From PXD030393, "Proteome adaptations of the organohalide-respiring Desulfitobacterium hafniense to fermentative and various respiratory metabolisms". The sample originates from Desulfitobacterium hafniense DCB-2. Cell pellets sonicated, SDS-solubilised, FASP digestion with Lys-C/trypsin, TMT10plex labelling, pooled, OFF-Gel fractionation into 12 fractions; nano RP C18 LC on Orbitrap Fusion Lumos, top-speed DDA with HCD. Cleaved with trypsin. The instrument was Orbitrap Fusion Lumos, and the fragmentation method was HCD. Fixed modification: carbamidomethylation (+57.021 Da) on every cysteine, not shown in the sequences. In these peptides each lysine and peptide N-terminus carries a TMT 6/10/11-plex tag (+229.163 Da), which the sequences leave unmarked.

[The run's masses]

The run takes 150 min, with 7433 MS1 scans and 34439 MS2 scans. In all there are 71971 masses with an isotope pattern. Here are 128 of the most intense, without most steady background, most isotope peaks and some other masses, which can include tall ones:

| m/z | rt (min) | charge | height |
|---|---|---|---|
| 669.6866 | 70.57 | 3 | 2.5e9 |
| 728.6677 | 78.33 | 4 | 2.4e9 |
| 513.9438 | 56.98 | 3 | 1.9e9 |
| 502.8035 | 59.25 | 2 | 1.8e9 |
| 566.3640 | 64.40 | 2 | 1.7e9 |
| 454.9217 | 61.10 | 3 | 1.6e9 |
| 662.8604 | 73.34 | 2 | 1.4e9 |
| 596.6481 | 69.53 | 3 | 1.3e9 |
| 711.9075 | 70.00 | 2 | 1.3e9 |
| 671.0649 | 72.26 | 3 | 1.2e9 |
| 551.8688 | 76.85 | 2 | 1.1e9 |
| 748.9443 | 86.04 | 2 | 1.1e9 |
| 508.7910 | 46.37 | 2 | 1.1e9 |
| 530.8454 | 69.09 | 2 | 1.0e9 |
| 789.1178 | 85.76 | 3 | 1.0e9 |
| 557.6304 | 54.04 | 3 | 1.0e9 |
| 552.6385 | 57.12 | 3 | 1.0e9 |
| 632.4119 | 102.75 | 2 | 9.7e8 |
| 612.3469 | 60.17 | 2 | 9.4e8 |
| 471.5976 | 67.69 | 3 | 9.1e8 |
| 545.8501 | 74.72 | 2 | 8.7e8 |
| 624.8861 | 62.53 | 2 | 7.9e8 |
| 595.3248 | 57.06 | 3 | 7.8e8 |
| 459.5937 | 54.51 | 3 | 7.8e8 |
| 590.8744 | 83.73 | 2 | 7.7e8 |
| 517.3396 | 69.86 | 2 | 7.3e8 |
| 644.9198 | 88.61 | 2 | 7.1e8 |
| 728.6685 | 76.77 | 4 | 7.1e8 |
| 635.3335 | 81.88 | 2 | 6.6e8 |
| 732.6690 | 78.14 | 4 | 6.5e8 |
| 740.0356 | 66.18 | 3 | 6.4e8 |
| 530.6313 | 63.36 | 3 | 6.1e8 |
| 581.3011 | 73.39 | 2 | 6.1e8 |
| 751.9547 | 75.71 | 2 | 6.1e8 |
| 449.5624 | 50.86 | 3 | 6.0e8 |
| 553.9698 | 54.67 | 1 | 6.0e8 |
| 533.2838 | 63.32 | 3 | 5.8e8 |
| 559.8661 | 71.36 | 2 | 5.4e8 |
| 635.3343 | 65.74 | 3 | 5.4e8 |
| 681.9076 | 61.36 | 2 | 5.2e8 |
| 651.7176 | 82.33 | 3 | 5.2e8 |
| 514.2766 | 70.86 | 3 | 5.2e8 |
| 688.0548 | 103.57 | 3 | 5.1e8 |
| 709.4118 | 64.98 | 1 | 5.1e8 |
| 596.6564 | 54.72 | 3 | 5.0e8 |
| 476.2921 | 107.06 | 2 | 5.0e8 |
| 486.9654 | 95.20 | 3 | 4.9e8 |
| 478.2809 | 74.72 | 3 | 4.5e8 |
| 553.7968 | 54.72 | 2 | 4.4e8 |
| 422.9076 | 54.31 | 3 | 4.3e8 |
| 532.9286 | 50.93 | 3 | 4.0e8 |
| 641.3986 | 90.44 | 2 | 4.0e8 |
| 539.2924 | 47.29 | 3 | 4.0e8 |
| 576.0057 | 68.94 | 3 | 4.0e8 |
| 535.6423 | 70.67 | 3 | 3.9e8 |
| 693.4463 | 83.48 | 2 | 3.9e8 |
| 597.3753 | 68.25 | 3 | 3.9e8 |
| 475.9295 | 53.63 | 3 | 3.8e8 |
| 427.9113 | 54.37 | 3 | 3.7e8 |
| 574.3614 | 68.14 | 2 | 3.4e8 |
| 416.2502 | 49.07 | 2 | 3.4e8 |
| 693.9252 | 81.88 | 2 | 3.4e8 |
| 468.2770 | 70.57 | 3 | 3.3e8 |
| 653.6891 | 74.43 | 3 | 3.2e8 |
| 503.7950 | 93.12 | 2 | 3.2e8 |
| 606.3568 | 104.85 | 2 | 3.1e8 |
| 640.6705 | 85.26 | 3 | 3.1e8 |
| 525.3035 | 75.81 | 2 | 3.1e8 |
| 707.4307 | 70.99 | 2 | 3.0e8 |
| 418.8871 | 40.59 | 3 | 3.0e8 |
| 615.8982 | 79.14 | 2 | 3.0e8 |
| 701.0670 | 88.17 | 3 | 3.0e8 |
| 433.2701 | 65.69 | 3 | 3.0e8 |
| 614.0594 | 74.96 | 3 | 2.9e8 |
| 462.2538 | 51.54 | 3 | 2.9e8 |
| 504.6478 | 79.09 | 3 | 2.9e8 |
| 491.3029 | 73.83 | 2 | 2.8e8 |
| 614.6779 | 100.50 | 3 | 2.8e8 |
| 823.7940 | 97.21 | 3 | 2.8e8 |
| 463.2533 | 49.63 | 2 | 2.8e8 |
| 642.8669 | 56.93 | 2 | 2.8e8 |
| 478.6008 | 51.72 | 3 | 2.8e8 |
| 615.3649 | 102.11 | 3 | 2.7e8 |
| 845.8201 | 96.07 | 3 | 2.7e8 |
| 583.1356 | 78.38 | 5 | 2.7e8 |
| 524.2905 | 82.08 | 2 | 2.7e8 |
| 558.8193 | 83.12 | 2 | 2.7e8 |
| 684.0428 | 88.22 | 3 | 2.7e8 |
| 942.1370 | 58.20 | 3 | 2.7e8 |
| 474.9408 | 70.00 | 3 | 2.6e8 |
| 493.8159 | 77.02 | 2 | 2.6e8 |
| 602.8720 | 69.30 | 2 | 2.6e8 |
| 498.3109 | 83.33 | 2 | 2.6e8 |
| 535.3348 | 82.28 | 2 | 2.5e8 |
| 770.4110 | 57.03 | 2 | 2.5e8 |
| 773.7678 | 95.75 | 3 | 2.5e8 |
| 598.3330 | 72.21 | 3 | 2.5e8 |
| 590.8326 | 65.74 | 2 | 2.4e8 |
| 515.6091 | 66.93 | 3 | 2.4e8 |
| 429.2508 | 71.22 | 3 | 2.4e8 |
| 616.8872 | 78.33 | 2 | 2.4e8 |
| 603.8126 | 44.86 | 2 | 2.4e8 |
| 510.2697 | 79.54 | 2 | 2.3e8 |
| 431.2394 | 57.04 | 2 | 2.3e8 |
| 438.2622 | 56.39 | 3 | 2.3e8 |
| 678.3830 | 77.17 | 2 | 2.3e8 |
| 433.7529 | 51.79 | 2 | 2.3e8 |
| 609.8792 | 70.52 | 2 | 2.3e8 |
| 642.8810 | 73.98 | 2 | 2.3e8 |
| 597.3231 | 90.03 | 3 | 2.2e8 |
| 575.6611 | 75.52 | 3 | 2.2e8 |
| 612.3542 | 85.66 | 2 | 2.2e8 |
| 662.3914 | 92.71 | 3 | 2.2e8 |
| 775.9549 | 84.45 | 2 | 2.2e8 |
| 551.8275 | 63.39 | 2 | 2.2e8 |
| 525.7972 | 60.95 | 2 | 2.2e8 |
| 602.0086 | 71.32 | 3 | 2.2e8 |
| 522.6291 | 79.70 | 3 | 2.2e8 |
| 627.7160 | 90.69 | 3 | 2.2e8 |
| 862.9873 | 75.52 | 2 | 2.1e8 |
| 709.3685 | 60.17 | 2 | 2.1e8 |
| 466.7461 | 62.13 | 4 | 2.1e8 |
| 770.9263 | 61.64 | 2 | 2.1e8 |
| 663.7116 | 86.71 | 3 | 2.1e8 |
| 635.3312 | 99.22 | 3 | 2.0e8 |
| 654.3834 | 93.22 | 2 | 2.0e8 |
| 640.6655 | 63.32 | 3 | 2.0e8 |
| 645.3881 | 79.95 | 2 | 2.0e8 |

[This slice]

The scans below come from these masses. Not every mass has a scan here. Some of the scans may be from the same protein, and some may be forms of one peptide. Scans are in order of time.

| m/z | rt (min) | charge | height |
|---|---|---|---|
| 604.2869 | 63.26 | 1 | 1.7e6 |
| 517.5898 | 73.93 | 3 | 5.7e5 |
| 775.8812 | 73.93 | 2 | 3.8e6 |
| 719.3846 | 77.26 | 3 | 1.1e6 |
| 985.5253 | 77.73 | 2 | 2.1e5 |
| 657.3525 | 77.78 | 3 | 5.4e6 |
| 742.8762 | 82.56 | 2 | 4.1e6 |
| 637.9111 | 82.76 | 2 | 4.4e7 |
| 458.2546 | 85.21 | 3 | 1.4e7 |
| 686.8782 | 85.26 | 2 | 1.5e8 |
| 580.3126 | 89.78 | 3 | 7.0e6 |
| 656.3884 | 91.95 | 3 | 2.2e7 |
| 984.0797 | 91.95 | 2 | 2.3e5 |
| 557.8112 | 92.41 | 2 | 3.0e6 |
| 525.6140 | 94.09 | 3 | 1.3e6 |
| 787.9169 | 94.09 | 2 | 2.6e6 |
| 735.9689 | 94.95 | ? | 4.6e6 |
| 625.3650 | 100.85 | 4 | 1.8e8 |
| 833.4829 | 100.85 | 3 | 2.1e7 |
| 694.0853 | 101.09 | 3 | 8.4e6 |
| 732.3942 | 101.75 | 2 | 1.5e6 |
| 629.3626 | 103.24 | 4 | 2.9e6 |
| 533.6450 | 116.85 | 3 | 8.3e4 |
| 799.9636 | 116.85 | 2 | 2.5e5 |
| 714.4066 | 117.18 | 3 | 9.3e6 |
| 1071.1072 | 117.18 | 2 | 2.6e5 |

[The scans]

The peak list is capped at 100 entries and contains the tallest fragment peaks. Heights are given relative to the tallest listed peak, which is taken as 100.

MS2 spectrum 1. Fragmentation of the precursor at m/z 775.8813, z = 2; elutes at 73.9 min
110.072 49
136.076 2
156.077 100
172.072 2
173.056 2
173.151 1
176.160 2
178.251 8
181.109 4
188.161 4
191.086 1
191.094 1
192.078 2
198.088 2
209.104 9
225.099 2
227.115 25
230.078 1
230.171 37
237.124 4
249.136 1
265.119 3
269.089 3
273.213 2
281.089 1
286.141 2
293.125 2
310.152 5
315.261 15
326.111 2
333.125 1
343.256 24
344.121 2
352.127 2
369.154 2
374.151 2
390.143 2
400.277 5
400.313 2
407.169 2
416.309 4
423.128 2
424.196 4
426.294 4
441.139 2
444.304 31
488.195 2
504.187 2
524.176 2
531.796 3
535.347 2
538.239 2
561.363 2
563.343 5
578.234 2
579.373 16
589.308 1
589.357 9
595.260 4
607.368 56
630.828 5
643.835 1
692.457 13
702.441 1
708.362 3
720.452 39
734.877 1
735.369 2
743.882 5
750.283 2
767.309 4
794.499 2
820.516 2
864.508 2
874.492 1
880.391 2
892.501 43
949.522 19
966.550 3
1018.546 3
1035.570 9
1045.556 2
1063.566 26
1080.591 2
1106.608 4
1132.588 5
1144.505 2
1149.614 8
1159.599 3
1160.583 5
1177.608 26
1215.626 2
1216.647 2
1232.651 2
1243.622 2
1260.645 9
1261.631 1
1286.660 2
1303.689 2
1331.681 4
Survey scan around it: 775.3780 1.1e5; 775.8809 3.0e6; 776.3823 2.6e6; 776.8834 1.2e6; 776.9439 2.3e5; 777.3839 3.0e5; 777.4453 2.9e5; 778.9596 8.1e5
Shortlist:
1. LTYIGDGNNM(ox)AH	0.99
Source protein: Ornithine carbamoyltransferase (Dhaf_0794, B8FWX1)
Assignments: 156.08 is y1 | 227.12 is y2 | 374.15 is y3 | 488.20 is y4 | 343.26 is b1 | 444.30 is b2 | 607.37 is b3 | 720.45 is b4 | 892.50 is b6 | 949.52 is b7 | 1063.57 is b8 | 1177.61 is b9 | 209.10 is y2-H2O | 310.15 is y3-CH4SO | 424.20 is y4-CH4SO | 538.24 is y5-CH4SO | 595.26 is y6-CH4SO | 767.31 is y8-CH4SO | 880.39 is y9-CH4SO | 1144.51 is y11-CH4SO | 426.29 is b2-H2O | 589.36 is b3-H2O | 702.44 is b4-H2O | 874.49 is b6-H2O | 1045.56 is b8-H2O | 1159.60 is b9-H2O | 1160.58 is b9-NH3 | 1260.65 is b10-CH4SO | 1331.68 is b11-CH4SO | 315.26 is a1 | 416.31 is a2 | 579.37 is a3 | 692.46 is a4 | 864.51 is a6 | 1035.57 is a8 | 1149.61 is a9 | 743.88 is parent-CH4SO 2+ | 172.07 is int. GN | 173.06 is int. GD | 230.08 is int. GDG | 237.12 is int. TY-CO | 265.12 is int. TY | 286.14 is int. IGD | 333.13 is int. NM(ox)A | 344.12 is int. GDGN | 110.07 is imm. H | 136.08 is imm. Y | 230.17 is tag ion

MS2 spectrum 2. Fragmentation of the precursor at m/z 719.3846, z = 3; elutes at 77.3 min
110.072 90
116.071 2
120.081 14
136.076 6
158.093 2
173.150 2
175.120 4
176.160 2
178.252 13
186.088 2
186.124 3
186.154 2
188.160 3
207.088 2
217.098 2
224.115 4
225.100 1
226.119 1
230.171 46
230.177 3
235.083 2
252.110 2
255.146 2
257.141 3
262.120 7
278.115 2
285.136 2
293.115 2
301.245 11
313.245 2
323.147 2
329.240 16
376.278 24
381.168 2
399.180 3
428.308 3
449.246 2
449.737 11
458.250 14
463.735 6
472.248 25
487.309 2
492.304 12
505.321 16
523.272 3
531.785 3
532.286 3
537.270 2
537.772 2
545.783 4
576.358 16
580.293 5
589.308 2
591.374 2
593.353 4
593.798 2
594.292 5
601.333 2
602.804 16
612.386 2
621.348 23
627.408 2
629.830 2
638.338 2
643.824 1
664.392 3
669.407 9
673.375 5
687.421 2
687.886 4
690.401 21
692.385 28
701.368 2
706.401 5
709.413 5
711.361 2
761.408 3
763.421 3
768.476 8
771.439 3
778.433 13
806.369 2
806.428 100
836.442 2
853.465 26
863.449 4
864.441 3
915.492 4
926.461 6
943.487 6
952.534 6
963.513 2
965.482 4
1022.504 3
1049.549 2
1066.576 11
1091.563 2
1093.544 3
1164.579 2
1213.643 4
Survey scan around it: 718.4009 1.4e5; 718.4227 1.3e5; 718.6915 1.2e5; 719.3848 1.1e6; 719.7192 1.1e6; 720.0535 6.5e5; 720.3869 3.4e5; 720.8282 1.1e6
Shortlist:
1. VYEANHFNVYNAEK	0.99
Source protein: GCN5-related N-acetyltransferase (Dhaf_3210, B8G1H7)
Assignments: 376.28 is y1 | 505.32 is y2 | 576.36 is y3 | 690.40 is y4 | 853.47 is y5 | 952.53 is y6 | 1066.58 is y7 | 1213.64 is y8 | 329.24 is b1 | 492.30 is b2 | 621.35 is b3 | 692.39 is b4 | 806.43 is b5 | 943.49 is b6 | 472.25 is b6 2+ | 545.78 is b7 2+ | 602.80 is b8 2+ | 487.31 is y2-H2O | 673.38 is y4-NH3 | 836.44 is y5-NH3 | 1049.55 is y7-NH3 | 926.46 is b6-NH3 | 463.74 is b6-NH3 2+ | 537.27 is b7-NH3 2+ | 593.80 is b8-H2O 2+ | 594.29 is b8-NH3 2+ | 643.82 is b9-NH3 2+ | 301.25 is a1 | 593.35 is a3 | 664.39 is a4 | 778.43 is a5 | 915.49 is a6 | 158.09 is int. AN-CO | 186.09 is int. AN | 224.12 is int. NH-CO | 252.11 is int. NH | 257.14 is int. HF-CO | 262.12 is int. FN | 278.12 is int. YN | 285.14 is int. HF | 293.12 is int. YE | 323.15 is int. ANH | 399.18 is int. NHF | 110.07 is imm. H | 120.08 is imm. F | 136.08 is imm. Y | 230.17 is tag ion | 537.77 is b7-NH3 2+ isotope

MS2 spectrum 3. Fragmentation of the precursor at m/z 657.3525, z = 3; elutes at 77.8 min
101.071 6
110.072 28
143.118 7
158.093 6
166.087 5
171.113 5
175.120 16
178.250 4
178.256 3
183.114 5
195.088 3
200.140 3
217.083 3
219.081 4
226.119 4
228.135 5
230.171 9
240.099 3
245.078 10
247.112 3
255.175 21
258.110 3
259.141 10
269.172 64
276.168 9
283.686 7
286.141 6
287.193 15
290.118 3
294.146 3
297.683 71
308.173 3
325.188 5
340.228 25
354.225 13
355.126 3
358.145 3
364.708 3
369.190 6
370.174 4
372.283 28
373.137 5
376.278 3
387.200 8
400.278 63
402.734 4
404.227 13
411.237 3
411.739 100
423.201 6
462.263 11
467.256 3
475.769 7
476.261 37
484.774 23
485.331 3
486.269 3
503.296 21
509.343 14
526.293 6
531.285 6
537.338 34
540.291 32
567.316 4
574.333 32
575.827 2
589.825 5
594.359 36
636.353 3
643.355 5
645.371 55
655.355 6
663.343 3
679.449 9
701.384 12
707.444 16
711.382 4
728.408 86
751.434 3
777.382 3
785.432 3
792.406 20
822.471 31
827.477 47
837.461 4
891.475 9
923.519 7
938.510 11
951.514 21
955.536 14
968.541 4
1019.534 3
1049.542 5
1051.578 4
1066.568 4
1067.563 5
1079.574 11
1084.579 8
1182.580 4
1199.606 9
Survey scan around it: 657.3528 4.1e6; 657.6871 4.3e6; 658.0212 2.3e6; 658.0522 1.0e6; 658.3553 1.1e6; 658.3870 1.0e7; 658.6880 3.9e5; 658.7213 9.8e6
Shortlist:
1. GIHGLDEQVM(ox)AAVQTR	0.99
Source protein: Nicotinate-nucleotide--dimethylbenzimidazole phosphoribosyltransferase (cobT, B8G2F3)
Assignments: 175.12 is y1 | 276.17 is y2 | 404.23 is y3 | 503.30 is y4 | 574.33 is y5 | 645.37 is y6 | 792.41 is y7 | 891.48 is y8 | 1019.53 is y9 | 287.19 is b1 | 400.28 is b2 | 537.34 is b3 | 269.17 is b3 2+ | 594.36 is b4 | 297.68 is b4 2+ | 707.44 is b5 | 354.23 is b5 2+ | 822.47 is b6 | 411.74 is b6 2+ | 951.51 is b7 | 476.26 is b7 2+ | 1079.57 is b8 | 540.29 is b8 2+ | 589.83 is b9 2+ | 663.34 is b10 2+ | 158.09 is y1-NH3 | 259.14 is y2-NH3 | 387.20 is y3-NH3 | 486.27 is y4-NH3 | 728.41 is y7-CH4SO | 827.48 is y8-CH4SO | 955.54 is y9-CH4SO | 1084.58 is y10-CH4SO | 1199.61 is y11-CH4SO | 777.38 is y14-NH3 2+ | 402.73 is b6-H2O 2+ | 467.26 is b7-H2O 2+ | 531.29 is b8-H2O 2+ | 372.28 is a2 | 509.34 is a3 | 679.45 is a5 | 923.52 is a7 | 1051.58 is a8 | 143.12 is int. GL-CO | 171.11 is int. GL | 195.09 is int. HG | 200.14 is int. QV-CO | 217.08 is int. DE-CO | 219.08 is int. M(ox)A | 228.14 is int. QV | 240.10 is int. EQ-H2O | 245.08 is int. DE | 247.11 is int. VM(ox) | 258.11 is int. EQ | 286.14 is int. GLD | 290.12 is int. M(ox)AA | 308.17 is int. IHG | 355.13 is int. DEQ-H2O | 373.14 is int. DEQ | 423.20 is int. HGLD | 101.07 is imm. Q | 110.07 is imm. H | 230.17 is tag ion

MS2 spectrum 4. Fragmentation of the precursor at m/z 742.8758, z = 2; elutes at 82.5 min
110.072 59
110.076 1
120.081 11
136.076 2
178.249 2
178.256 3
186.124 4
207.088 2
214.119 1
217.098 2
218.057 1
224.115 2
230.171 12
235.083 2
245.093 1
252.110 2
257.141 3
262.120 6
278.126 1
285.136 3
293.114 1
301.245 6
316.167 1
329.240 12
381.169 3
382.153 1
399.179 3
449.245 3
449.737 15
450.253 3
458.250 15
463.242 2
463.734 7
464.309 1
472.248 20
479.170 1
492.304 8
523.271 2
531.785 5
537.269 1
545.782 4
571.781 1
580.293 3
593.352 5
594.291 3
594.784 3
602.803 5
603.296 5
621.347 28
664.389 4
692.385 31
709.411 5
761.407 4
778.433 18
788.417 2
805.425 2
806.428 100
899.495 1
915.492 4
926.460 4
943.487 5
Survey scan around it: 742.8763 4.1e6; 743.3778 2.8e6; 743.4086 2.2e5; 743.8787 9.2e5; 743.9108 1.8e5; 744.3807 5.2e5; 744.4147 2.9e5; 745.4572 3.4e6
Against scan 2, this peptide measures about 671.39 Da lighter. The peaks in common include scan 2's b2, b3, b4, b5, b6, b6 2+, b7 2+ and b8 2+.
Shortlist:
1. VYEANHFNVY	0.99
Source protein: GCN5-related N-acetyltransferase (Dhaf_3210, B8G1H7)
Assignments: 329.24 is b1 | 492.30 is b2 | 621.35 is b3 | 692.39 is b4 | 806.43 is b5 | 943.49 is b6 | 472.25 is b6 2+ | 545.78 is b7 2+ | 602.80 is b8 2+ | 788.42 is b5-H2O | 926.46 is b6-NH3 | 463.24 is b6-H2O 2+ | 463.73 is b6-NH3 2+ | 537.27 is b7-NH3 2+ | 594.29 is b8-NH3 2+ | 301.25 is a1 | 464.31 is a2 | 593.35 is a3 | 664.39 is a4 | 778.43 is a5 | 915.49 is a6 | 186.12 is int. NV-CO | 214.12 is int. NV | 224.12 is int. NH-CO | 252.11 is int. NH | 257.14 is int. HF-CO | 262.12 is int. FN | 285.14 is int. HF | 293.11 is int. YE | 399.18 is int. NHF | 110.07 is imm. H | 120.08 is imm. F | 136.08 is imm. Y | 230.17 is tag ion

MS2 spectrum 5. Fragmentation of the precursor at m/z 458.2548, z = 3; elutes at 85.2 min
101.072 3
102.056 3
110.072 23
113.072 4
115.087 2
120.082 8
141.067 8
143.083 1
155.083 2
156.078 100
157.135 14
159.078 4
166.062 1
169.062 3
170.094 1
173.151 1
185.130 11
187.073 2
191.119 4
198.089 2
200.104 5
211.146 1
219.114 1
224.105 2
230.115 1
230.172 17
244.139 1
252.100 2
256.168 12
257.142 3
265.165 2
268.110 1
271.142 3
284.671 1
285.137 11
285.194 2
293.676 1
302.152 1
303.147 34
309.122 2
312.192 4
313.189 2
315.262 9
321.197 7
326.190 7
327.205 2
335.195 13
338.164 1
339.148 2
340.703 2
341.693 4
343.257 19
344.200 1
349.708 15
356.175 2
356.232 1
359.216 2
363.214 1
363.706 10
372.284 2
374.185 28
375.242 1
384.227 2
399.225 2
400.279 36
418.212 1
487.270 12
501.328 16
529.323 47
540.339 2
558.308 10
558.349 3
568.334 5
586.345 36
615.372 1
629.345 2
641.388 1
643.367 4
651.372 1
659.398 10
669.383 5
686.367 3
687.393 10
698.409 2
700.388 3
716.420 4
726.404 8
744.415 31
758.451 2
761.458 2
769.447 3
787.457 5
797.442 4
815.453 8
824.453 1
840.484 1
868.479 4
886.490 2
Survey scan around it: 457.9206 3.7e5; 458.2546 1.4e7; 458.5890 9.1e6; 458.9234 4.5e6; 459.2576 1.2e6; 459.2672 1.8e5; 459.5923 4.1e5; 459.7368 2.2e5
Shortlist:
1. LGEGTGAAIAFH	0.99
Source protein: Nicotinate-nucleotide--dimethylbenzimidazole phosphoribosyltransferase (cobT, B8G2F3)
Assignments: 156.08 is y1 | 303.15 is y2 | 374.19 is y3 | 487.27 is y4 | 244.14 is y4 2+ | 558.31 is y5 | 629.35 is y6 | 686.37 is y7 | 343.26 is b1 | 400.28 is b2 | 529.32 is b3 | 586.35 is b4 | 687.39 is b5 | 744.42 is b6 | 815.45 is b7 | 886.49 is b8 | 285.14 is y2-H2O | 356.18 is y3-H2O | 568.33 is b4-H2O | 669.38 is b5-H2O | 726.40 is b6-H2O | 797.44 is b7-H2O | 868.48 is b8-H2O | 315.26 is a1 | 372.28 is a2 | 501.33 is a3 | 558.35 is a4 | 659.40 is a5 | 716.42 is a6 | 787.46 is a7 | 115.09 is int. AA-CO | 141.07 is int. GT-H2O | 143.08 is int. AA | 157.14 is int. AI-CO | 159.08 is int. GT | 169.06 is int. GE-H2O | 185.13 is int. AI | 187.07 is int. GE | 191.12 is int. AF-CO | 200.10 is int. GAA | 219.11 is int. AF | 230.12 is int. TGA | 256.17 is int. AAI | 313.19 is int. GAAI | 327.21 is int. AAIA | 102.06 is imm. E | 110.07 is imm. H | 120.08 is imm. F | 230.17 is tag ion

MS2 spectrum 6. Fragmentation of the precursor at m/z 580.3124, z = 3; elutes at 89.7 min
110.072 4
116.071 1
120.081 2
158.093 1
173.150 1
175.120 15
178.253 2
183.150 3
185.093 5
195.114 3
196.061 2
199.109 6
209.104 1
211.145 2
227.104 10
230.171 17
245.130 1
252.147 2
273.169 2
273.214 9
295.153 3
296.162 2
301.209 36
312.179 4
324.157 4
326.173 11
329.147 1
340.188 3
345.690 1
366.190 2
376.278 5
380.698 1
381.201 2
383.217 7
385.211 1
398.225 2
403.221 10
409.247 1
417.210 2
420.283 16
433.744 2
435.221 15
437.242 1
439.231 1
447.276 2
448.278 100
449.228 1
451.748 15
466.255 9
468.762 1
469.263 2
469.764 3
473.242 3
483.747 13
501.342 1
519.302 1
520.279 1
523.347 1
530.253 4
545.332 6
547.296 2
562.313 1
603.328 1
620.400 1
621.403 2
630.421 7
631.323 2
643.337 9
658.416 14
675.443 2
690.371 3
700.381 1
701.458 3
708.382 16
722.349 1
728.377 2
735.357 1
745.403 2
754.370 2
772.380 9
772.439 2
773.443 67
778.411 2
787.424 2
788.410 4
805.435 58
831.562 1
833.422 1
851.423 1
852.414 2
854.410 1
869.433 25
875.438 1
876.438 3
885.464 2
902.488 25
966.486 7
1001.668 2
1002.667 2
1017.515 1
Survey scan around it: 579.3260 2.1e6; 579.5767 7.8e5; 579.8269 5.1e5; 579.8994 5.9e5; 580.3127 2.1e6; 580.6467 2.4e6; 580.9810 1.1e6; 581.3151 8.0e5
Shortlist:
1. AFPLDPPELM(ox)AHR	0.99
Source protein: Nicotinate-nucleotide--dimethylbenzimidazole phosphoribosyltransferase (cobT, B8G2F3)
Assignments: 175.12 is y1 | 312.18 is y2 | 383.22 is y3 | 530.25 is y4 | 643.34 is y5 | 772.38 is y6 | 869.43 is y7 | 435.22 is y7 2+ | 966.49 is y8 | 483.75 is y8 2+ | 301.21 is b1 | 448.28 is b2 | 545.33 is b3 | 658.42 is b4 | 773.44 is b5 | 158.09 is y1-NH3 | 295.15 is y2-NH3 | 366.19 is y3-NH3 | 466.26 is y4-CH4SO | 708.38 is y6-CH4SO | 754.37 is y6-H2O | 805.44 is y7-CH4SO | 851.42 is y7-H2O | 852.41 is y7-NH3 | 403.22 is y7-CH4SO 2+ | 902.49 is y8-CH4SO | 451.75 is y8-CH4SO 2+ | 1017.52 is y9-CH4SO | 273.21 is a1 | 420.28 is a2 | 630.42 is a4 | 183.15 is int. PL-CO | 195.11 is int. PP | 199.11 is int. PE-CO | 209.10 is int. AH | 211.15 is int. PL | 227.10 is int. PE | 245.13 is int. FP | 324.16 is int. PPE | 326.17 is int. PLD | 340.19 is int. PEL | 437.24 is int. PPEL | 473.24 is int. FPLD | 520.28 is int. PLDPP | 110.07 is imm. H | 120.08 is imm. F | 230.17 is tag ion

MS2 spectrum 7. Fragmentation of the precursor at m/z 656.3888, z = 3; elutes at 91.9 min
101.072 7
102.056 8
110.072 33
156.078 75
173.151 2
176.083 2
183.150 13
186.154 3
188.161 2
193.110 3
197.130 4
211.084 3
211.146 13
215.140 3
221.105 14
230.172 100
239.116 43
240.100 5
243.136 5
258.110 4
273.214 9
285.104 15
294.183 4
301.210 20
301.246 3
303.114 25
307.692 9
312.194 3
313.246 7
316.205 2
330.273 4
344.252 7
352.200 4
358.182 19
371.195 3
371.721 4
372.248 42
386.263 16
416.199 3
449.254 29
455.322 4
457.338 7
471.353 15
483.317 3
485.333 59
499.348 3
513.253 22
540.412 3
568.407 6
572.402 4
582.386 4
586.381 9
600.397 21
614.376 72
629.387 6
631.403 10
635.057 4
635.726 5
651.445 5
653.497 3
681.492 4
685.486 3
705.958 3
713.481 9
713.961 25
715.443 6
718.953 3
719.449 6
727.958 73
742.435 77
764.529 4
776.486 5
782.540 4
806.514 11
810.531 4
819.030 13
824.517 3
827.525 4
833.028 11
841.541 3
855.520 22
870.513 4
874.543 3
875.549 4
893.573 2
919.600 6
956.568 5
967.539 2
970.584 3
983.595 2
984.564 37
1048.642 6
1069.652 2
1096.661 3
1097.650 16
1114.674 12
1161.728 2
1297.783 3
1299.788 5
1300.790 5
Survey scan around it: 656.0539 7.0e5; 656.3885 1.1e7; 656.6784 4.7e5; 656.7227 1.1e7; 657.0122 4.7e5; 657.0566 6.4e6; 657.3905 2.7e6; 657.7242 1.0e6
Shortlist:
1. AALEQLELKPIM(ox)H	0.99
Source protein: Nicotinate-nucleotide--dimethylbenzimidazole phosphoribosyltransferase (cobT, B8G2F3)
Assignments: 156.08 is y1 | 303.11 is y2 | 416.20 is y3 | 513.25 is y4 | 870.51 is y5 | 983.60 is y6 | 301.21 is b1 | 372.25 is b2 | 485.33 is b3 | 614.38 is b4 | 742.44 is b5 | 855.52 is b6 | 984.56 is b7 | 1097.65 is b8 | 727.96 is b9 2+ | 776.49 is b10 2+ | 833.03 is b11 2+ | 239.12 is y2-CH4SO | 285.10 is y2-H2O | 352.20 is y3-CH4SO | 449.25 is y4-CH4SO | 806.51 is y5-CH4SO | 919.60 is y6-CH4SO | 1048.64 is y7-CH4SO | 1161.73 is y8-CH4SO | 967.54 is b7-NH3 | 718.95 is b9-H2O 2+ | 719.45 is b9-NH3 2+ | 824.52 is b11-NH3 2+ | 273.21 is a1 | 344.25 is a2 | 457.34 is a3 | 586.38 is a4 | 827.53 is a6 | 956.57 is a7 | 1069.65 is a8 | 635.06 is parent-CH4SO 3+ | 183.15 is int. PI-CO | 211.15 is int. PI | 215.14 is int. LE-CO | 240.10 is int. EQ-H2O | 243.14 is int. LE | 258.11 is int. EQ | 358.18 is int. PIM(ox) | 371.20 is int. LEQ | 455.32 is int. KP | 471.35 is int. LK | 568.41 is int. LKP | 582.39 is int. ELK-H2O | 600.40 is int. ELK | 681.49 is int. LKPI | 713.48 is int. LELK | 715.44 is int. KPIM(ox) | 101.07 is imm. Q | 102.06 is imm. E | 110.07 is imm. H | 230.17 is tag ion

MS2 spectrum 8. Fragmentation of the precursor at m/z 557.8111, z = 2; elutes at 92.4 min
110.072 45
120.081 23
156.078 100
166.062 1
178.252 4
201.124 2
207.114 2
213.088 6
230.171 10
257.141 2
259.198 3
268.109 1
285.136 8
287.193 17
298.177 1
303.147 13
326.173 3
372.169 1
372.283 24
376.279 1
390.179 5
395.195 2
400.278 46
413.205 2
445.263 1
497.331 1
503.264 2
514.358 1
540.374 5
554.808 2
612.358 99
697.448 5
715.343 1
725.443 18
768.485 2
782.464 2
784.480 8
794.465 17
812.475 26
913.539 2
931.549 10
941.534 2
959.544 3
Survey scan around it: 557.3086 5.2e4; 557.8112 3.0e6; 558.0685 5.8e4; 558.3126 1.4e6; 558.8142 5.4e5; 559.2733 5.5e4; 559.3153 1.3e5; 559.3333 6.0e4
Shortlist:
1. GLPDISFH	0.99
Source protein: PhoH-like protein (Dhaf_4280, B8FUL5)
Assignments: 156.08 is y1 | 303.15 is y2 | 390.18 is y3 | 503.26 is y4 | 715.34 is y6 | 287.19 is b1 | 400.28 is b2 | 497.33 is b3 | 612.36 is b4 | 725.44 is b5 | 812.48 is b6 | 959.54 is b7 | 285.14 is y2-H2O | 372.17 is y3-H2O | 794.47 is b6-H2O | 941.53 is b7-H2O | 259.20 is a1 | 372.28 is a2 | 697.45 is a5 | 784.48 is a6 | 931.55 is a7 | 201.12 is int. IS | 213.09 is int. PD | 326.17 is int. LPD | 413.21 is int. PDIS | 110.07 is imm. H | 120.08 is imm. F | 230.17 is tag ion

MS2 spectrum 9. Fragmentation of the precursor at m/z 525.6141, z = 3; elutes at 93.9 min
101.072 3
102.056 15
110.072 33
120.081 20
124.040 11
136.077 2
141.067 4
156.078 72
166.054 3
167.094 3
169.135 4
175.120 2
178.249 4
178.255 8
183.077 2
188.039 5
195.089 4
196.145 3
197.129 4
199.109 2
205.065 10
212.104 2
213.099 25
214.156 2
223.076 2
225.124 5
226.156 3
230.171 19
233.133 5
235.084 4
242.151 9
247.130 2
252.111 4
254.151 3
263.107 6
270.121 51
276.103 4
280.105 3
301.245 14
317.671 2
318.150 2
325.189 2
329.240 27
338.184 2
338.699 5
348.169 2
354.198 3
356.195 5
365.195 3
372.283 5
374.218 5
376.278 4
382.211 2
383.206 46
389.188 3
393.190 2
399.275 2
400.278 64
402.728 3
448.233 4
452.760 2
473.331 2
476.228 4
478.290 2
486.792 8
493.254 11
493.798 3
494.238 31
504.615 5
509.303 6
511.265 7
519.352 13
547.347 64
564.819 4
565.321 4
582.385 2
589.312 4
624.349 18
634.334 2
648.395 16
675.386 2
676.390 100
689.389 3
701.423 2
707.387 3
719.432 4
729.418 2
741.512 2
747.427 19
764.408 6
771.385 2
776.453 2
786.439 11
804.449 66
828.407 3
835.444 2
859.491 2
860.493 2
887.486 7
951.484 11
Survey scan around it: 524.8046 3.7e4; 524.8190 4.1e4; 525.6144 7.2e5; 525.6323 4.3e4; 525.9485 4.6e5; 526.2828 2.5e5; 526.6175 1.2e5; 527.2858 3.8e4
Shortlist:
1. VAFEAGM(ox)LQLGGH	0.99
Source protein: Ornithine carbamoyltransferase (Dhaf_0794, B8FWX1)
Assignments: 156.08 is y1 | 213.10 is y2 | 270.12 is y3 | 383.21 is y4 | 511.27 is y5 | 624.35 is y6 | 771.39 is y7 | 828.41 is y8 | 329.24 is b1 | 400.28 is b2 | 547.35 is b3 | 676.39 is b4 | 747.43 is b5 | 804.45 is b6 | 951.48 is b7 | 195.09 is y2-H2O | 252.11 is y3-H2O | 365.20 is y4-H2O | 494.24 is y5-NH3 | 707.39 is y7-CH4SO | 764.41 is y8-CH4SO | 835.44 is y9-CH4SO | 729.42 is b5-H2O | 786.44 is b6-H2O | 887.49 is b7-CH4SO | 301.25 is a1 | 372.28 is a2 | 519.35 is a3 | 648.40 is a4 | 719.43 is a5 | 776.45 is a6 | 205.07 is int. GM(ox) | 214.16 is int. LQ-CO | 242.15 is int. LQ | 276.10 is int. AGM(ox) | 318.15 is int. GM(ox)L | 356.20 is int. QLGG | 389.19 is int. M(ox)LQ | 101.07 is imm. Q | 102.06 is imm. E | 110.07 is imm. H | 120.08 is imm. F | 230.17 is tag ion

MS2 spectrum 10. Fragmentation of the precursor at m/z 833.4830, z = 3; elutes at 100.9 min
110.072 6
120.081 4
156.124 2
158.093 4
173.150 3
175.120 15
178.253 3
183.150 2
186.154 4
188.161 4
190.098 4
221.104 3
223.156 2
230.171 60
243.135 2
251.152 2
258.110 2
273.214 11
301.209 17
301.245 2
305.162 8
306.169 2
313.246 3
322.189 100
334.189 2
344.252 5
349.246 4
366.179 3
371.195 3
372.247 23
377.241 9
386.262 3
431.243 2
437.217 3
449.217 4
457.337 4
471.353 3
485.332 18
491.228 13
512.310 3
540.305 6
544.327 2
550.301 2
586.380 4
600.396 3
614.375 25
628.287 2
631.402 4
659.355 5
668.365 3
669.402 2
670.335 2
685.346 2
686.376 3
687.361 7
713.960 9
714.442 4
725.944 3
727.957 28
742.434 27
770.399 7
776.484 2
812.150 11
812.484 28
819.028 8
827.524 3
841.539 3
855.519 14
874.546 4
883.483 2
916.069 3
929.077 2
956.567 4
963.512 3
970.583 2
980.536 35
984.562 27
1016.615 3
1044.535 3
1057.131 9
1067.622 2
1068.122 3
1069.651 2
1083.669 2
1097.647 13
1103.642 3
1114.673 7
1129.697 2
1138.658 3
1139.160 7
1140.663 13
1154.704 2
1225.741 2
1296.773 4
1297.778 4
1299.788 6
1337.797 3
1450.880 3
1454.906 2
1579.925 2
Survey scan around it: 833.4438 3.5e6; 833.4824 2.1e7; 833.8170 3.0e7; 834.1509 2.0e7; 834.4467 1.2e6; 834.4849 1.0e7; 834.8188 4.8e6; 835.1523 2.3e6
Compared with scan 7, the neutral mass is about 531.28 Da heavier. Recurring here: scan 7's b3, b4, b5, b6, b7, b8, b9 2+ and b10 2+. Moved by the same mass: that scan's y1 to 687.36 (y5 here), y4 to 1044.54 (y8 here).
Shortlist:
1. AALEQLELKPIM(ox)HLDFR	0.99
Source protein: Nicotinate-nucleotide--dimethylbenzimidazole phosphoribosyltransferase (cobT, B8G2F3)
Assignments: 175.12 is y1 | 322.19 is y2 | 437.22 is y3 | 550.30 is y4 | 687.36 is y5 | 1044.54 is y8 | 301.21 is b1 | 372.25 is b2 | 485.33 is b3 | 614.38 is b4 | 742.43 is b5 | 855.52 is b6 | 984.56 is b7 | 1097.65 is b8 | 1454.91 is b9 | 727.96 is b9 2+ | 776.48 is b10 2+ | 158.09 is y1-NH3 | 305.16 is y2-NH3 | 670.34 is y5-NH3 | 770.40 is y6-CH4SO | 883.48 is y7-CH4SO | 980.54 is y8-CH4SO | 1337.80 is y9-CH4SO | 1450.88 is y10-CH4SO | 1579.93 is y11-CH4SO | 273.21 is a1 | 344.25 is a2 | 457.34 is a3 | 586.38 is a4 | 714.44 is a5 | 827.52 is a6 | 956.57 is a7 | 1069.65 is a8 | 812.15 is parent-CH4SO 3+ | 223.16 is int. HL-CO | 243.14 is int. LE | 251.15 is int. HL | 258.11 is int. EQ | 366.18 is int. HLD | 371.20 is int. LEQ | 471.35 is int. LK | 600.40 is int. ELK | 110.07 is imm. H | 120.08 is imm. F | 230.17 is tag ion | 812.48 is parent-CH4SO 3+ isotope

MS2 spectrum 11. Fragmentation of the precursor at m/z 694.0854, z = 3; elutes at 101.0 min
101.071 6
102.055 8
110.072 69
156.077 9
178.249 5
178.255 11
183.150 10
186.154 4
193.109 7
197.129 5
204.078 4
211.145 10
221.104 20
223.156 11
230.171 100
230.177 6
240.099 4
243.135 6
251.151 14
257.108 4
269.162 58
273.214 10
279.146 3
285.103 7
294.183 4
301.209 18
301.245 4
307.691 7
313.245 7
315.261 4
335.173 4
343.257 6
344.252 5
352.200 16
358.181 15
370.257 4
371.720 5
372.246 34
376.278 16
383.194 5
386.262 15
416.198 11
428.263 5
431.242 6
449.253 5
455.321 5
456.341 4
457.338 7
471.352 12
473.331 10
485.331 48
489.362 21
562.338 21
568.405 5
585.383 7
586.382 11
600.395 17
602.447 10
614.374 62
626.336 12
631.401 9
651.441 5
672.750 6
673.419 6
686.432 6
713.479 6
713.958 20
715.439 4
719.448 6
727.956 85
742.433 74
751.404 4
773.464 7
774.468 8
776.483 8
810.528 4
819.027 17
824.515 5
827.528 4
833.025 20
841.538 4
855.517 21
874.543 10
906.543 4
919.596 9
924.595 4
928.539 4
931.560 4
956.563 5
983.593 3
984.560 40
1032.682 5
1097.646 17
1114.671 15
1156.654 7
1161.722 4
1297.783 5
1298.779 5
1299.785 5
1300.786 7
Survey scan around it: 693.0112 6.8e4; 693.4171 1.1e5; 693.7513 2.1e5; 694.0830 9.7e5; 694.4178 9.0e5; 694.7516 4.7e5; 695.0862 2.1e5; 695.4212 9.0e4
Against scan 7, the neutral mass is about 113.09 Da heavier. Recurring here: that scan's b4, b5, b6, b7, b8, b9 2+, b10 2+ and b11 2+. Moved by the same mass: scan 7's y1 to 269.16 (y2 here), y2 to 416.20 (y3 here), y4 to 626.34 (y5 here), y5 to 983.59 (y6 here).
Shortlist:
1. AALEQLELKPIM(ox)HL	0.99
Source protein: Nicotinate-nucleotide--dimethylbenzimidazole phosphoribosyltransferase (cobT, B8G2F3)
Assignments: 269.16 is y2 | 416.20 is y3 | 626.34 is y5 | 983.59 is y6 | 301.21 is b1 | 372.25 is b2 | 485.33 is b3 | 614.37 is b4 | 742.43 is b5 | 855.52 is b6 | 984.56 is b7 | 1097.65 is b8 | 727.96 is b9 2+ | 776.48 is b10 2+ | 833.03 is b11 2+ | 906.54 is b12 2+ | 251.15 is y2-H2O | 352.20 is y3-CH4SO | 562.34 is y5-CH4SO | 919.60 is y6-CH4SO | 1032.68 is y7-CH4SO | 1161.72 is y8-CH4SO | 719.45 is b9-NH3 2+ | 824.52 is b11-NH3 2+ | 273.21 is a1 | 344.25 is a2 | 457.34 is a3 | 586.38 is a4 | 827.53 is a6 | 956.56 is a7 | 672.75 is parent-CH4SO 3+ | 183.15 is int. PI-CO | 211.15 is int. PI | 243.14 is int. LE | 257.11 is int. M(ox)H-CO | 285.10 is int. M(ox)H | 358.18 is int. PIM(ox) | 455.32 is int. KP | 471.35 is int. LK | 568.41 is int. LKP | 600.40 is int. ELK | 713.48 is int. LELK | 715.44 is int. KPIM(ox) | 101.07 is imm. Q | 102.06 is imm. E | 110.07 is imm. H | 230.17 is tag ion

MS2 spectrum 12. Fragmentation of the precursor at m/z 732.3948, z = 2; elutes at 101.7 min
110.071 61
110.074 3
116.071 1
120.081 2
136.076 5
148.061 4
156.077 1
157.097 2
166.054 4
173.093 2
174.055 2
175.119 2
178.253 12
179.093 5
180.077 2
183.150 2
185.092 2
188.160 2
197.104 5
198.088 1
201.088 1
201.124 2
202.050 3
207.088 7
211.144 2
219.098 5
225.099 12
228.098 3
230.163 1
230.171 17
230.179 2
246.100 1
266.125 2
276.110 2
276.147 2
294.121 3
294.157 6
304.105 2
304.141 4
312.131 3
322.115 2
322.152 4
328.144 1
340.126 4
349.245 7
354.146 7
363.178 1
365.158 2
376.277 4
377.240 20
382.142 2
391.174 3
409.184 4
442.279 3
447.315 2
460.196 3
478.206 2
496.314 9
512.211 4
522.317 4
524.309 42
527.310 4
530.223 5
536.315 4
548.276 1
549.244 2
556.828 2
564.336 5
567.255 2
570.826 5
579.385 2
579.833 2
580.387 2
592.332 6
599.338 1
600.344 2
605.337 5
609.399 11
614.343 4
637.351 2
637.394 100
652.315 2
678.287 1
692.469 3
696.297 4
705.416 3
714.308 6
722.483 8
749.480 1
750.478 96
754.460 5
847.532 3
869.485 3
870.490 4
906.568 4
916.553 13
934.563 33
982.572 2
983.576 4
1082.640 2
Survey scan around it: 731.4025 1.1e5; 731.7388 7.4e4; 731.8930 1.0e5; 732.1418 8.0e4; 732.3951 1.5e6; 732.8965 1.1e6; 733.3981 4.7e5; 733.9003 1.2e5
Shortlist:
1. FFLIPSHSSAE	0.99
Source protein: Nicotinate-nucleotide--dimethylbenzimidazole phosphoribosyltransferase (cobT, B8G2F3)
Assignments: 148.06 is y1 | 219.10 is y2 | 530.22 is y5 | 714.31 is y7 | 377.24 is b1 | 524.31 is b2 | 637.39 is b3 | 750.48 is b4 | 847.53 is b5 | 934.56 is b6 | 536.32 is b7 2+ | 579.83 is b8 2+ | 201.09 is y2-H2O | 512.21 is y5-H2O | 696.30 is y7-H2O | 916.55 is b6-H2O | 527.31 is b7-H2O 2+ | 570.83 is b8-H2O 2+ | 614.34 is b9-H2O 2+ | 349.25 is a1 | 496.31 is a2 | 609.40 is a3 | 722.48 is a4 | 906.57 is a6 | 157.10 is int. PS-CO | 183.15 is int. IP-CO | 185.09 is int. PS | 197.10 is int. SH-CO | 207.09 is int. SH-H2O | 211.14 is int. IP | 225.10 is int. SH | 294.12 is int. SHS-H2O | 304.14 is int. PSH-H2O | 312.13 is int. SHS | 322.15 is int. PSH | 409.18 is int. PSHS | 567.26 is int. PSHSSA | 110.07 is imm. H | 120.08 is imm. F | 230.17 is tag ion

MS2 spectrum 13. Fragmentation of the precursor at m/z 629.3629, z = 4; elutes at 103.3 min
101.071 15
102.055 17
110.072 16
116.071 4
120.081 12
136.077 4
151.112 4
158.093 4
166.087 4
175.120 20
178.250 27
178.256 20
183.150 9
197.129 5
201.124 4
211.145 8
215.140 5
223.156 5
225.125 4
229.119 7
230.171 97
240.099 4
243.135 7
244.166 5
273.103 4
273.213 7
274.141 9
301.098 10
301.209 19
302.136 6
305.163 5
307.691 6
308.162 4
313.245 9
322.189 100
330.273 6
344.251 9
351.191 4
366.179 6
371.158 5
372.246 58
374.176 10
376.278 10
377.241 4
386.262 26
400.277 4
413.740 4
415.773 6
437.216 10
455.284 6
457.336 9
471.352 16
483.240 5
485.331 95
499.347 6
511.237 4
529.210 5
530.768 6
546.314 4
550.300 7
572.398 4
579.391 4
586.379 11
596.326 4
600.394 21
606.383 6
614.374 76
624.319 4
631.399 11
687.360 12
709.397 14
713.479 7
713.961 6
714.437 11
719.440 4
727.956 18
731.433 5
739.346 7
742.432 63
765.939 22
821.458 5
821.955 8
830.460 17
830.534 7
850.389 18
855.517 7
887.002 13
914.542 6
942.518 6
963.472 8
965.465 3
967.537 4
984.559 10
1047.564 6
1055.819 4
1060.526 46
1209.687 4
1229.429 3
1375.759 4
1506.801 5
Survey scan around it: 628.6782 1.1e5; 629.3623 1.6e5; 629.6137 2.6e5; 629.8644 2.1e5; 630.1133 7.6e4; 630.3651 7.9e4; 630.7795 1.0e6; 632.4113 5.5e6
Against scan 10, the neutral mass is about 16.00 Da heavier. Recurring here: that scan's b6, b7, b9 2+, y1, y2, y3, y4 and y5. Shifted by that mass: scan 10's y8 to 1060.53.
Shortlist:
1. AALEQLELKPIM(diox)HLDFR	0.90
Source protein: Nicotinate-nucleotide--dimethylbenzimidazole phosphoribosyltransferase (cobT, B8G2F3)
Assignments: 175.12 is y1 | 322.19 is y2 | 437.22 is y3 | 550.30 is y4 | 687.36 is y5 | 850.39 is y6 | 963.47 is y7 | 1060.53 is y8 | 530.77 is y8 2+ | 709.40 is y9 2+ | 765.94 is y10 2+ | 830.46 is y11 2+ | 887.00 is y12 2+ | 301.21 is b1 | 372.25 is b2 | 485.33 is b3 | 614.37 is b4 | 742.43 is b5 | 855.52 is b6 | 984.56 is b7 | 727.96 is b9 2+ | 914.54 is b12 2+ | 158.09 is y1-NH3 | 305.16 is y2-NH3 | 821.46 is y11-H2O 2+ | 821.96 is y11-NH3 2+ | 942.52 is y13-NH3 2+ | 967.54 is b7-NH3 | 719.44 is b9-NH3 2+ | 273.21 is a1 | 344.25 is a2 | 457.34 is a3 | 586.38 is a4 | 714.44 is a5 | 183.15 is int. PI-CO | 201.12 is int. LD-CO | 211.15 is int. PI | 215.14 is int. LE-CO | 225.13 is int. LE-H2O | 229.12 is int. LD | 243.14 is int. LE | 273.10 is int. M(diox)H-CO | 301.10 is int. M(diox)H | 366.18 is int. HLD | 374.18 is int. PIM(diox) | 471.35 is int. LK | 511.24 is int. PIM(diox)H | 529.21 is int. M(diox)HLD | 600.39 is int. ELK | 624.32 is int. PIM(diox)HL | 713.48 is int. LELK | 731.43 is int. KPIM(diox) | 739.35 is int. PIM(diox)HLD | 101.07 is imm. Q | 102.06 is imm. E | 110.07 is imm. H | 120.08 is imm. F | 230.17 is tag ion

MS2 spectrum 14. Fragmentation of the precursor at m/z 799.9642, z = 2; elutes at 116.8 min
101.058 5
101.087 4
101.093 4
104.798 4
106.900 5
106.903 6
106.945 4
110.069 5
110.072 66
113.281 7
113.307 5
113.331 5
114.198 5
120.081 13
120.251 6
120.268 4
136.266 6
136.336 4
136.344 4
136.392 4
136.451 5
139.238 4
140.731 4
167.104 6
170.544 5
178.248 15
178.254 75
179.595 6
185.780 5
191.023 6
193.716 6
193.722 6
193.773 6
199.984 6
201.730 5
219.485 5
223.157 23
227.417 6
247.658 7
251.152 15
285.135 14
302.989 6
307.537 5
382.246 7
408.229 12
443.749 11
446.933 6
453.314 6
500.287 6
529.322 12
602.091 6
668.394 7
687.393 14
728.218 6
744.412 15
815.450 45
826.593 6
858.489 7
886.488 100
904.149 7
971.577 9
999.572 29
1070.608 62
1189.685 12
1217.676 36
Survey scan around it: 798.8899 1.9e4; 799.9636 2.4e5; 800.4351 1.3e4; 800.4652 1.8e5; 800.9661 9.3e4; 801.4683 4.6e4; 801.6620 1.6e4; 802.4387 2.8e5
Relative to scan 5, the neutral mass is about 226.17 Da heavier. Recurring here: that scan's b3, b5, b6, b7 and b8. Shifted by that mass: that scan's y1 to 382.25 (y3 here).
Shortlist:
1. LGEGTGAAIAFHLL	0.99
Source protein: Nicotinate-nucleotide--dimethylbenzimidazole phosphoribosyltransferase (cobT, B8G2F3)
Assignments: 382.25 is y3 | 529.32 is b3 | 687.39 is b5 | 744.41 is b6 | 815.45 is b7 | 886.49 is b8 | 999.57 is b9 | 1070.61 is b10 | 1217.68 is b11 | 858.49 is a8 | 971.58 is a9 | 1189.69 is a11 | 223.16 is int. HL-CO | 251.15 is int. HL | 285.14 is int. FH | 110.07 is imm. H | 120.08 is imm. F

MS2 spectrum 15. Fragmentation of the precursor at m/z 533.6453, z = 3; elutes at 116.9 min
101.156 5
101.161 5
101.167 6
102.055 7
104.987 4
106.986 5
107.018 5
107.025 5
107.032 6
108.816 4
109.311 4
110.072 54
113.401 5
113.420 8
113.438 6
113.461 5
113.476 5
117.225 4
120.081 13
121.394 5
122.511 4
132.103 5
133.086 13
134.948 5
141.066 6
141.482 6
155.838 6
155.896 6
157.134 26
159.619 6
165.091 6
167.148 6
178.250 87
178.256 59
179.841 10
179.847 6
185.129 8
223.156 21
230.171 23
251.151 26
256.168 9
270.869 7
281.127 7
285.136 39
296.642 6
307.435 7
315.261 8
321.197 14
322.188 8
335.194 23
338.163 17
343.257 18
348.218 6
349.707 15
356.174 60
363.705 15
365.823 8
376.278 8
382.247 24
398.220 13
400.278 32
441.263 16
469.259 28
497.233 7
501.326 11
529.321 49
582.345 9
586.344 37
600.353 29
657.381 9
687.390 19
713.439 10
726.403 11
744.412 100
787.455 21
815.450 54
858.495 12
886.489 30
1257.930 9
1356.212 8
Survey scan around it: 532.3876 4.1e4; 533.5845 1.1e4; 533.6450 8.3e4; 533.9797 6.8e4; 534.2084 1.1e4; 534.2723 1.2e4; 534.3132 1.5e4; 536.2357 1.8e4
The same neutral mass as scan 14, at another charge and at about the same time. The peaks in common include scan 14's b3, b5, b6, b7, b8 and y3.
Shortlist:
1. LGEGTGAAIAFHLL	0.99
Source protein: Nicotinate-nucleotide--dimethylbenzimidazole phosphoribosyltransferase (cobT, B8G2F3)
Assignments: 132.10 is y1 | 382.25 is y3 | 600.35 is y5 | 713.44 is y6 | 343.26 is b1 | 400.28 is b2 | 529.32 is b3 | 586.34 is b4 | 687.39 is b5 | 744.41 is b6 | 815.45 is b7 | 886.49 is b8 | 726.40 is b6-H2O | 315.26 is a1 | 501.33 is a3 | 787.46 is a7 | 858.50 is a8 | 256.17 is int. AAI | 356.17 is int. AFH | 398.22 is int. FHL | 469.26 is int. IAFH | 102.06 is imm. E | 110.07 is imm. H | 120.08 is imm. F | 230.17 is tag ion

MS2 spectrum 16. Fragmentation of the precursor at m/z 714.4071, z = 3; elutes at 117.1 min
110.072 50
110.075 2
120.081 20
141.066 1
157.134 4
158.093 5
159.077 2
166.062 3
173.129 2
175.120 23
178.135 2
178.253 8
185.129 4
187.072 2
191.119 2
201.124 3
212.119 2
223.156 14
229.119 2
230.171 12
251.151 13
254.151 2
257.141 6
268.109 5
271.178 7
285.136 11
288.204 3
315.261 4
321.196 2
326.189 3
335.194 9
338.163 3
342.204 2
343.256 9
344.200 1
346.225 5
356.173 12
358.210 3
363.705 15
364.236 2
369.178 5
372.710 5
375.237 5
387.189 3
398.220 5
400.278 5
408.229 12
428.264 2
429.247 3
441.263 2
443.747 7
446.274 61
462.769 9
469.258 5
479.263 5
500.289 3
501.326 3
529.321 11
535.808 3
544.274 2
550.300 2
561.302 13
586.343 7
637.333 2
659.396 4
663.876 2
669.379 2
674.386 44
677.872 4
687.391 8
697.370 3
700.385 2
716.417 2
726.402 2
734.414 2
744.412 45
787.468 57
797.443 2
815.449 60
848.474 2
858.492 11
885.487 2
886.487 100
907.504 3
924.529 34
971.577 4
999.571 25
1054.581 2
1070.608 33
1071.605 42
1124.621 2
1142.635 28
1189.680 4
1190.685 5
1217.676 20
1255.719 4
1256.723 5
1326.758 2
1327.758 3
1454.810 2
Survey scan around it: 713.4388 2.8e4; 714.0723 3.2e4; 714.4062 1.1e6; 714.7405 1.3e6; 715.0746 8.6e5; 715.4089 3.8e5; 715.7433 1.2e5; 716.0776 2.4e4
Against scan 15, the neutral mass is about 542.29 Da heavier. The peaks in common include scan 15's b1, b2, b3, b4, b5, b6, b7 and b8. Moved by the same mass: scan 15's y1 to 674.39 (y6 here), y3 to 924.53 (y8 here), y5 to 1142.64 (y10 here), y6 to 1255.72 (y11 here).
Shortlist:
1. LGEGTGAAIAFHLLDASIR	0.99
Source protein: Nicotinate-nucleotide--dimethylbenzimidazole phosphoribosyltransferase (cobT, B8G2F3)
Assignments: 175.12 is y1 | 288.20 is y2 | 375.24 is y3 | 446.27 is y4 | 561.30 is y5 | 674.39 is y6 | 787.47 is y7 | 924.53 is y8 | 462.77 is y8 2+ | 1071.61 is y9 | 1142.64 is y10 | 1255.72 is y11 | 1326.76 is y12 | 663.88 is y12 2+ | 1454.81 is y14 | 343.26 is b1 | 400.28 is b2 | 529.32 is b3 | 586.34 is b4 | 687.39 is b5 | 744.41 is b6 | 815.45 is b7 | 886.49 is b8 | 999.57 is b9 | 1070.61 is b10 | 1217.68 is b11 | 677.87 is b12 2+ | 734.41 is b13 2+ | 848.47 is b15 2+ | 158.09 is y1-NH3 | 271.18 is y2-NH3 | 358.21 is y3-NH3 | 428.26 is y4-H2O | 429.25 is y4-NH3 | 544.27 is y5-NH3 | 907.50 is y8-NH3 | 1054.58 is y9-NH3 | 1124.62 is y10-H2O | 669.38 is b5-H2O | 726.40 is b6-H2O | 797.44 is b7-H2O | 315.26 is a1 | 501.33 is a3 | 659.40 is a5 | 716.42 is a6 | 858.49 is a8 | 971.58 is a9 | 1189.68 is a11 | 141.07 is int. GT-H2O | 157.13 is int. AI-CO | 159.08 is int. GT | 173.13 is int. SI-CO | 185.13 is int. AI | 187.07 is int. GE | 201.12 is int. SI | 223.16 is int. HL-CO | 229.12 is int. LD | 251.15 is int. HL | 257.14 is int. FH-CO | 285.14 is int. FH | 342.20 is int. LLD | 356.17 is int. AFH | 364.24 is int. HLL | 387.19 is int. LDAS | 398.22 is int. FHL | 469.26 is int. IAFH | 479.26 is int. HLLD | 110.07 is imm. H | 120.08 is imm. F | 230.17 is tag ion | 1190.69 is a11 isotope | 1256.72 is y11 isotope

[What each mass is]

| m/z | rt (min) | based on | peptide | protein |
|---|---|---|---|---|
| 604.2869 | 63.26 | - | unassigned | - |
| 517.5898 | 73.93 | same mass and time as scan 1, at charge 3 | LTYIGDGNNM(ox)AH | Ornithine carbamoyltransferase (B8FWX1) |
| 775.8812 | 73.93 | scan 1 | LTYIGDGNNM(ox)AH | Ornithine carbamoyltransferase (B8FWX1) |
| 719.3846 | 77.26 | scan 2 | VYEANHFNVYNAEK | GCN5-related N-acetyltransferase (B8G1H7) |
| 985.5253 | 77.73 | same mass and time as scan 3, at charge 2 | GIHGLDEQVM(ox)AAVQTR | cobT |
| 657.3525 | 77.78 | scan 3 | GIHGLDEQVM(ox)AAVQTR | cobT |
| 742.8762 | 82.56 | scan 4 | VYEANHFNVY | GCN5-related N-acetyltransferase (B8G1H7) |
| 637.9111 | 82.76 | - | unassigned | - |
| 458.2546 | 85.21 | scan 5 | LGEGTGAAIAFH | cobT |
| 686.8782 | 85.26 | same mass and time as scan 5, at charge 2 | LGEGTGAAIAFH | cobT |
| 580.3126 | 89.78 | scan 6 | AFPLDPPELM(ox)AHR | cobT |
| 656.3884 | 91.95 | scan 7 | AALEQLELKPIM(ox)H | cobT |
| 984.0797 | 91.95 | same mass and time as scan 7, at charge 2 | AALEQLELKPIM(ox)H | cobT |
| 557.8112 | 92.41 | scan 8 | GLPDISFH | PhoH-like protein (B8FUL5) |
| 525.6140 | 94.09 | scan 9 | VAFEAGM(ox)LQLGGH | Ornithine carbamoyltransferase (B8FWX1) |
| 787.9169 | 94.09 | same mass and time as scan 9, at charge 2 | VAFEAGM(ox)LQLGGH | Ornithine carbamoyltransferase (B8FWX1) |
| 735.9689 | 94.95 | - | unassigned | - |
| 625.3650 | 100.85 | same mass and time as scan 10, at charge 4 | AALEQLELKPIM(ox)HLDFR | cobT |
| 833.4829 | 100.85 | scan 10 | AALEQLELKPIM(ox)HLDFR | cobT |
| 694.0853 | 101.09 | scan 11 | AALEQLELKPIM(ox)HL | cobT |
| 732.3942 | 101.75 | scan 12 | FFLIPSHSSAE | cobT |
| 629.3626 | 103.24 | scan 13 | AALEQLELKPIM(diox)HLDFR | cobT |
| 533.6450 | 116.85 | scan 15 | LGEGTGAAIAFHLL | cobT |
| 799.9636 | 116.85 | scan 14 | LGEGTGAAIAFHLL | cobT |
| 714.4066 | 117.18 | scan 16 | LGEGTGAAIAFHLLDASIR | cobT |
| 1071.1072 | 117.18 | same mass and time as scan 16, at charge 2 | LGEGTGAAIAFHLLDASIR | cobT |

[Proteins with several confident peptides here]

- Scans 1 and 9: 2 peptides of Ornithine carbamoyltransferase (Dhaf_0794, B8FWX1). These scans cover residues 66-78 and 162-173 of its 313 residues.
- Scans 2 and 4: 2 peptides of GCN5-related N-acetyltransferase (Dhaf_3210, B8G1H7). These scans cover residues 130-143 of its 304 residues.
- Scans 3, 5, 6, 7, 10, 11, 12, 13, 14, 15 and 16: 9 peptides of Nicotinate-nucleotide--dimethylbenzimidazole phosphoribosyltransferase (cobT, B8G2F3). These scans cover residues 28-43, 135-147, 301-311 and 316-351 of its 368 residues.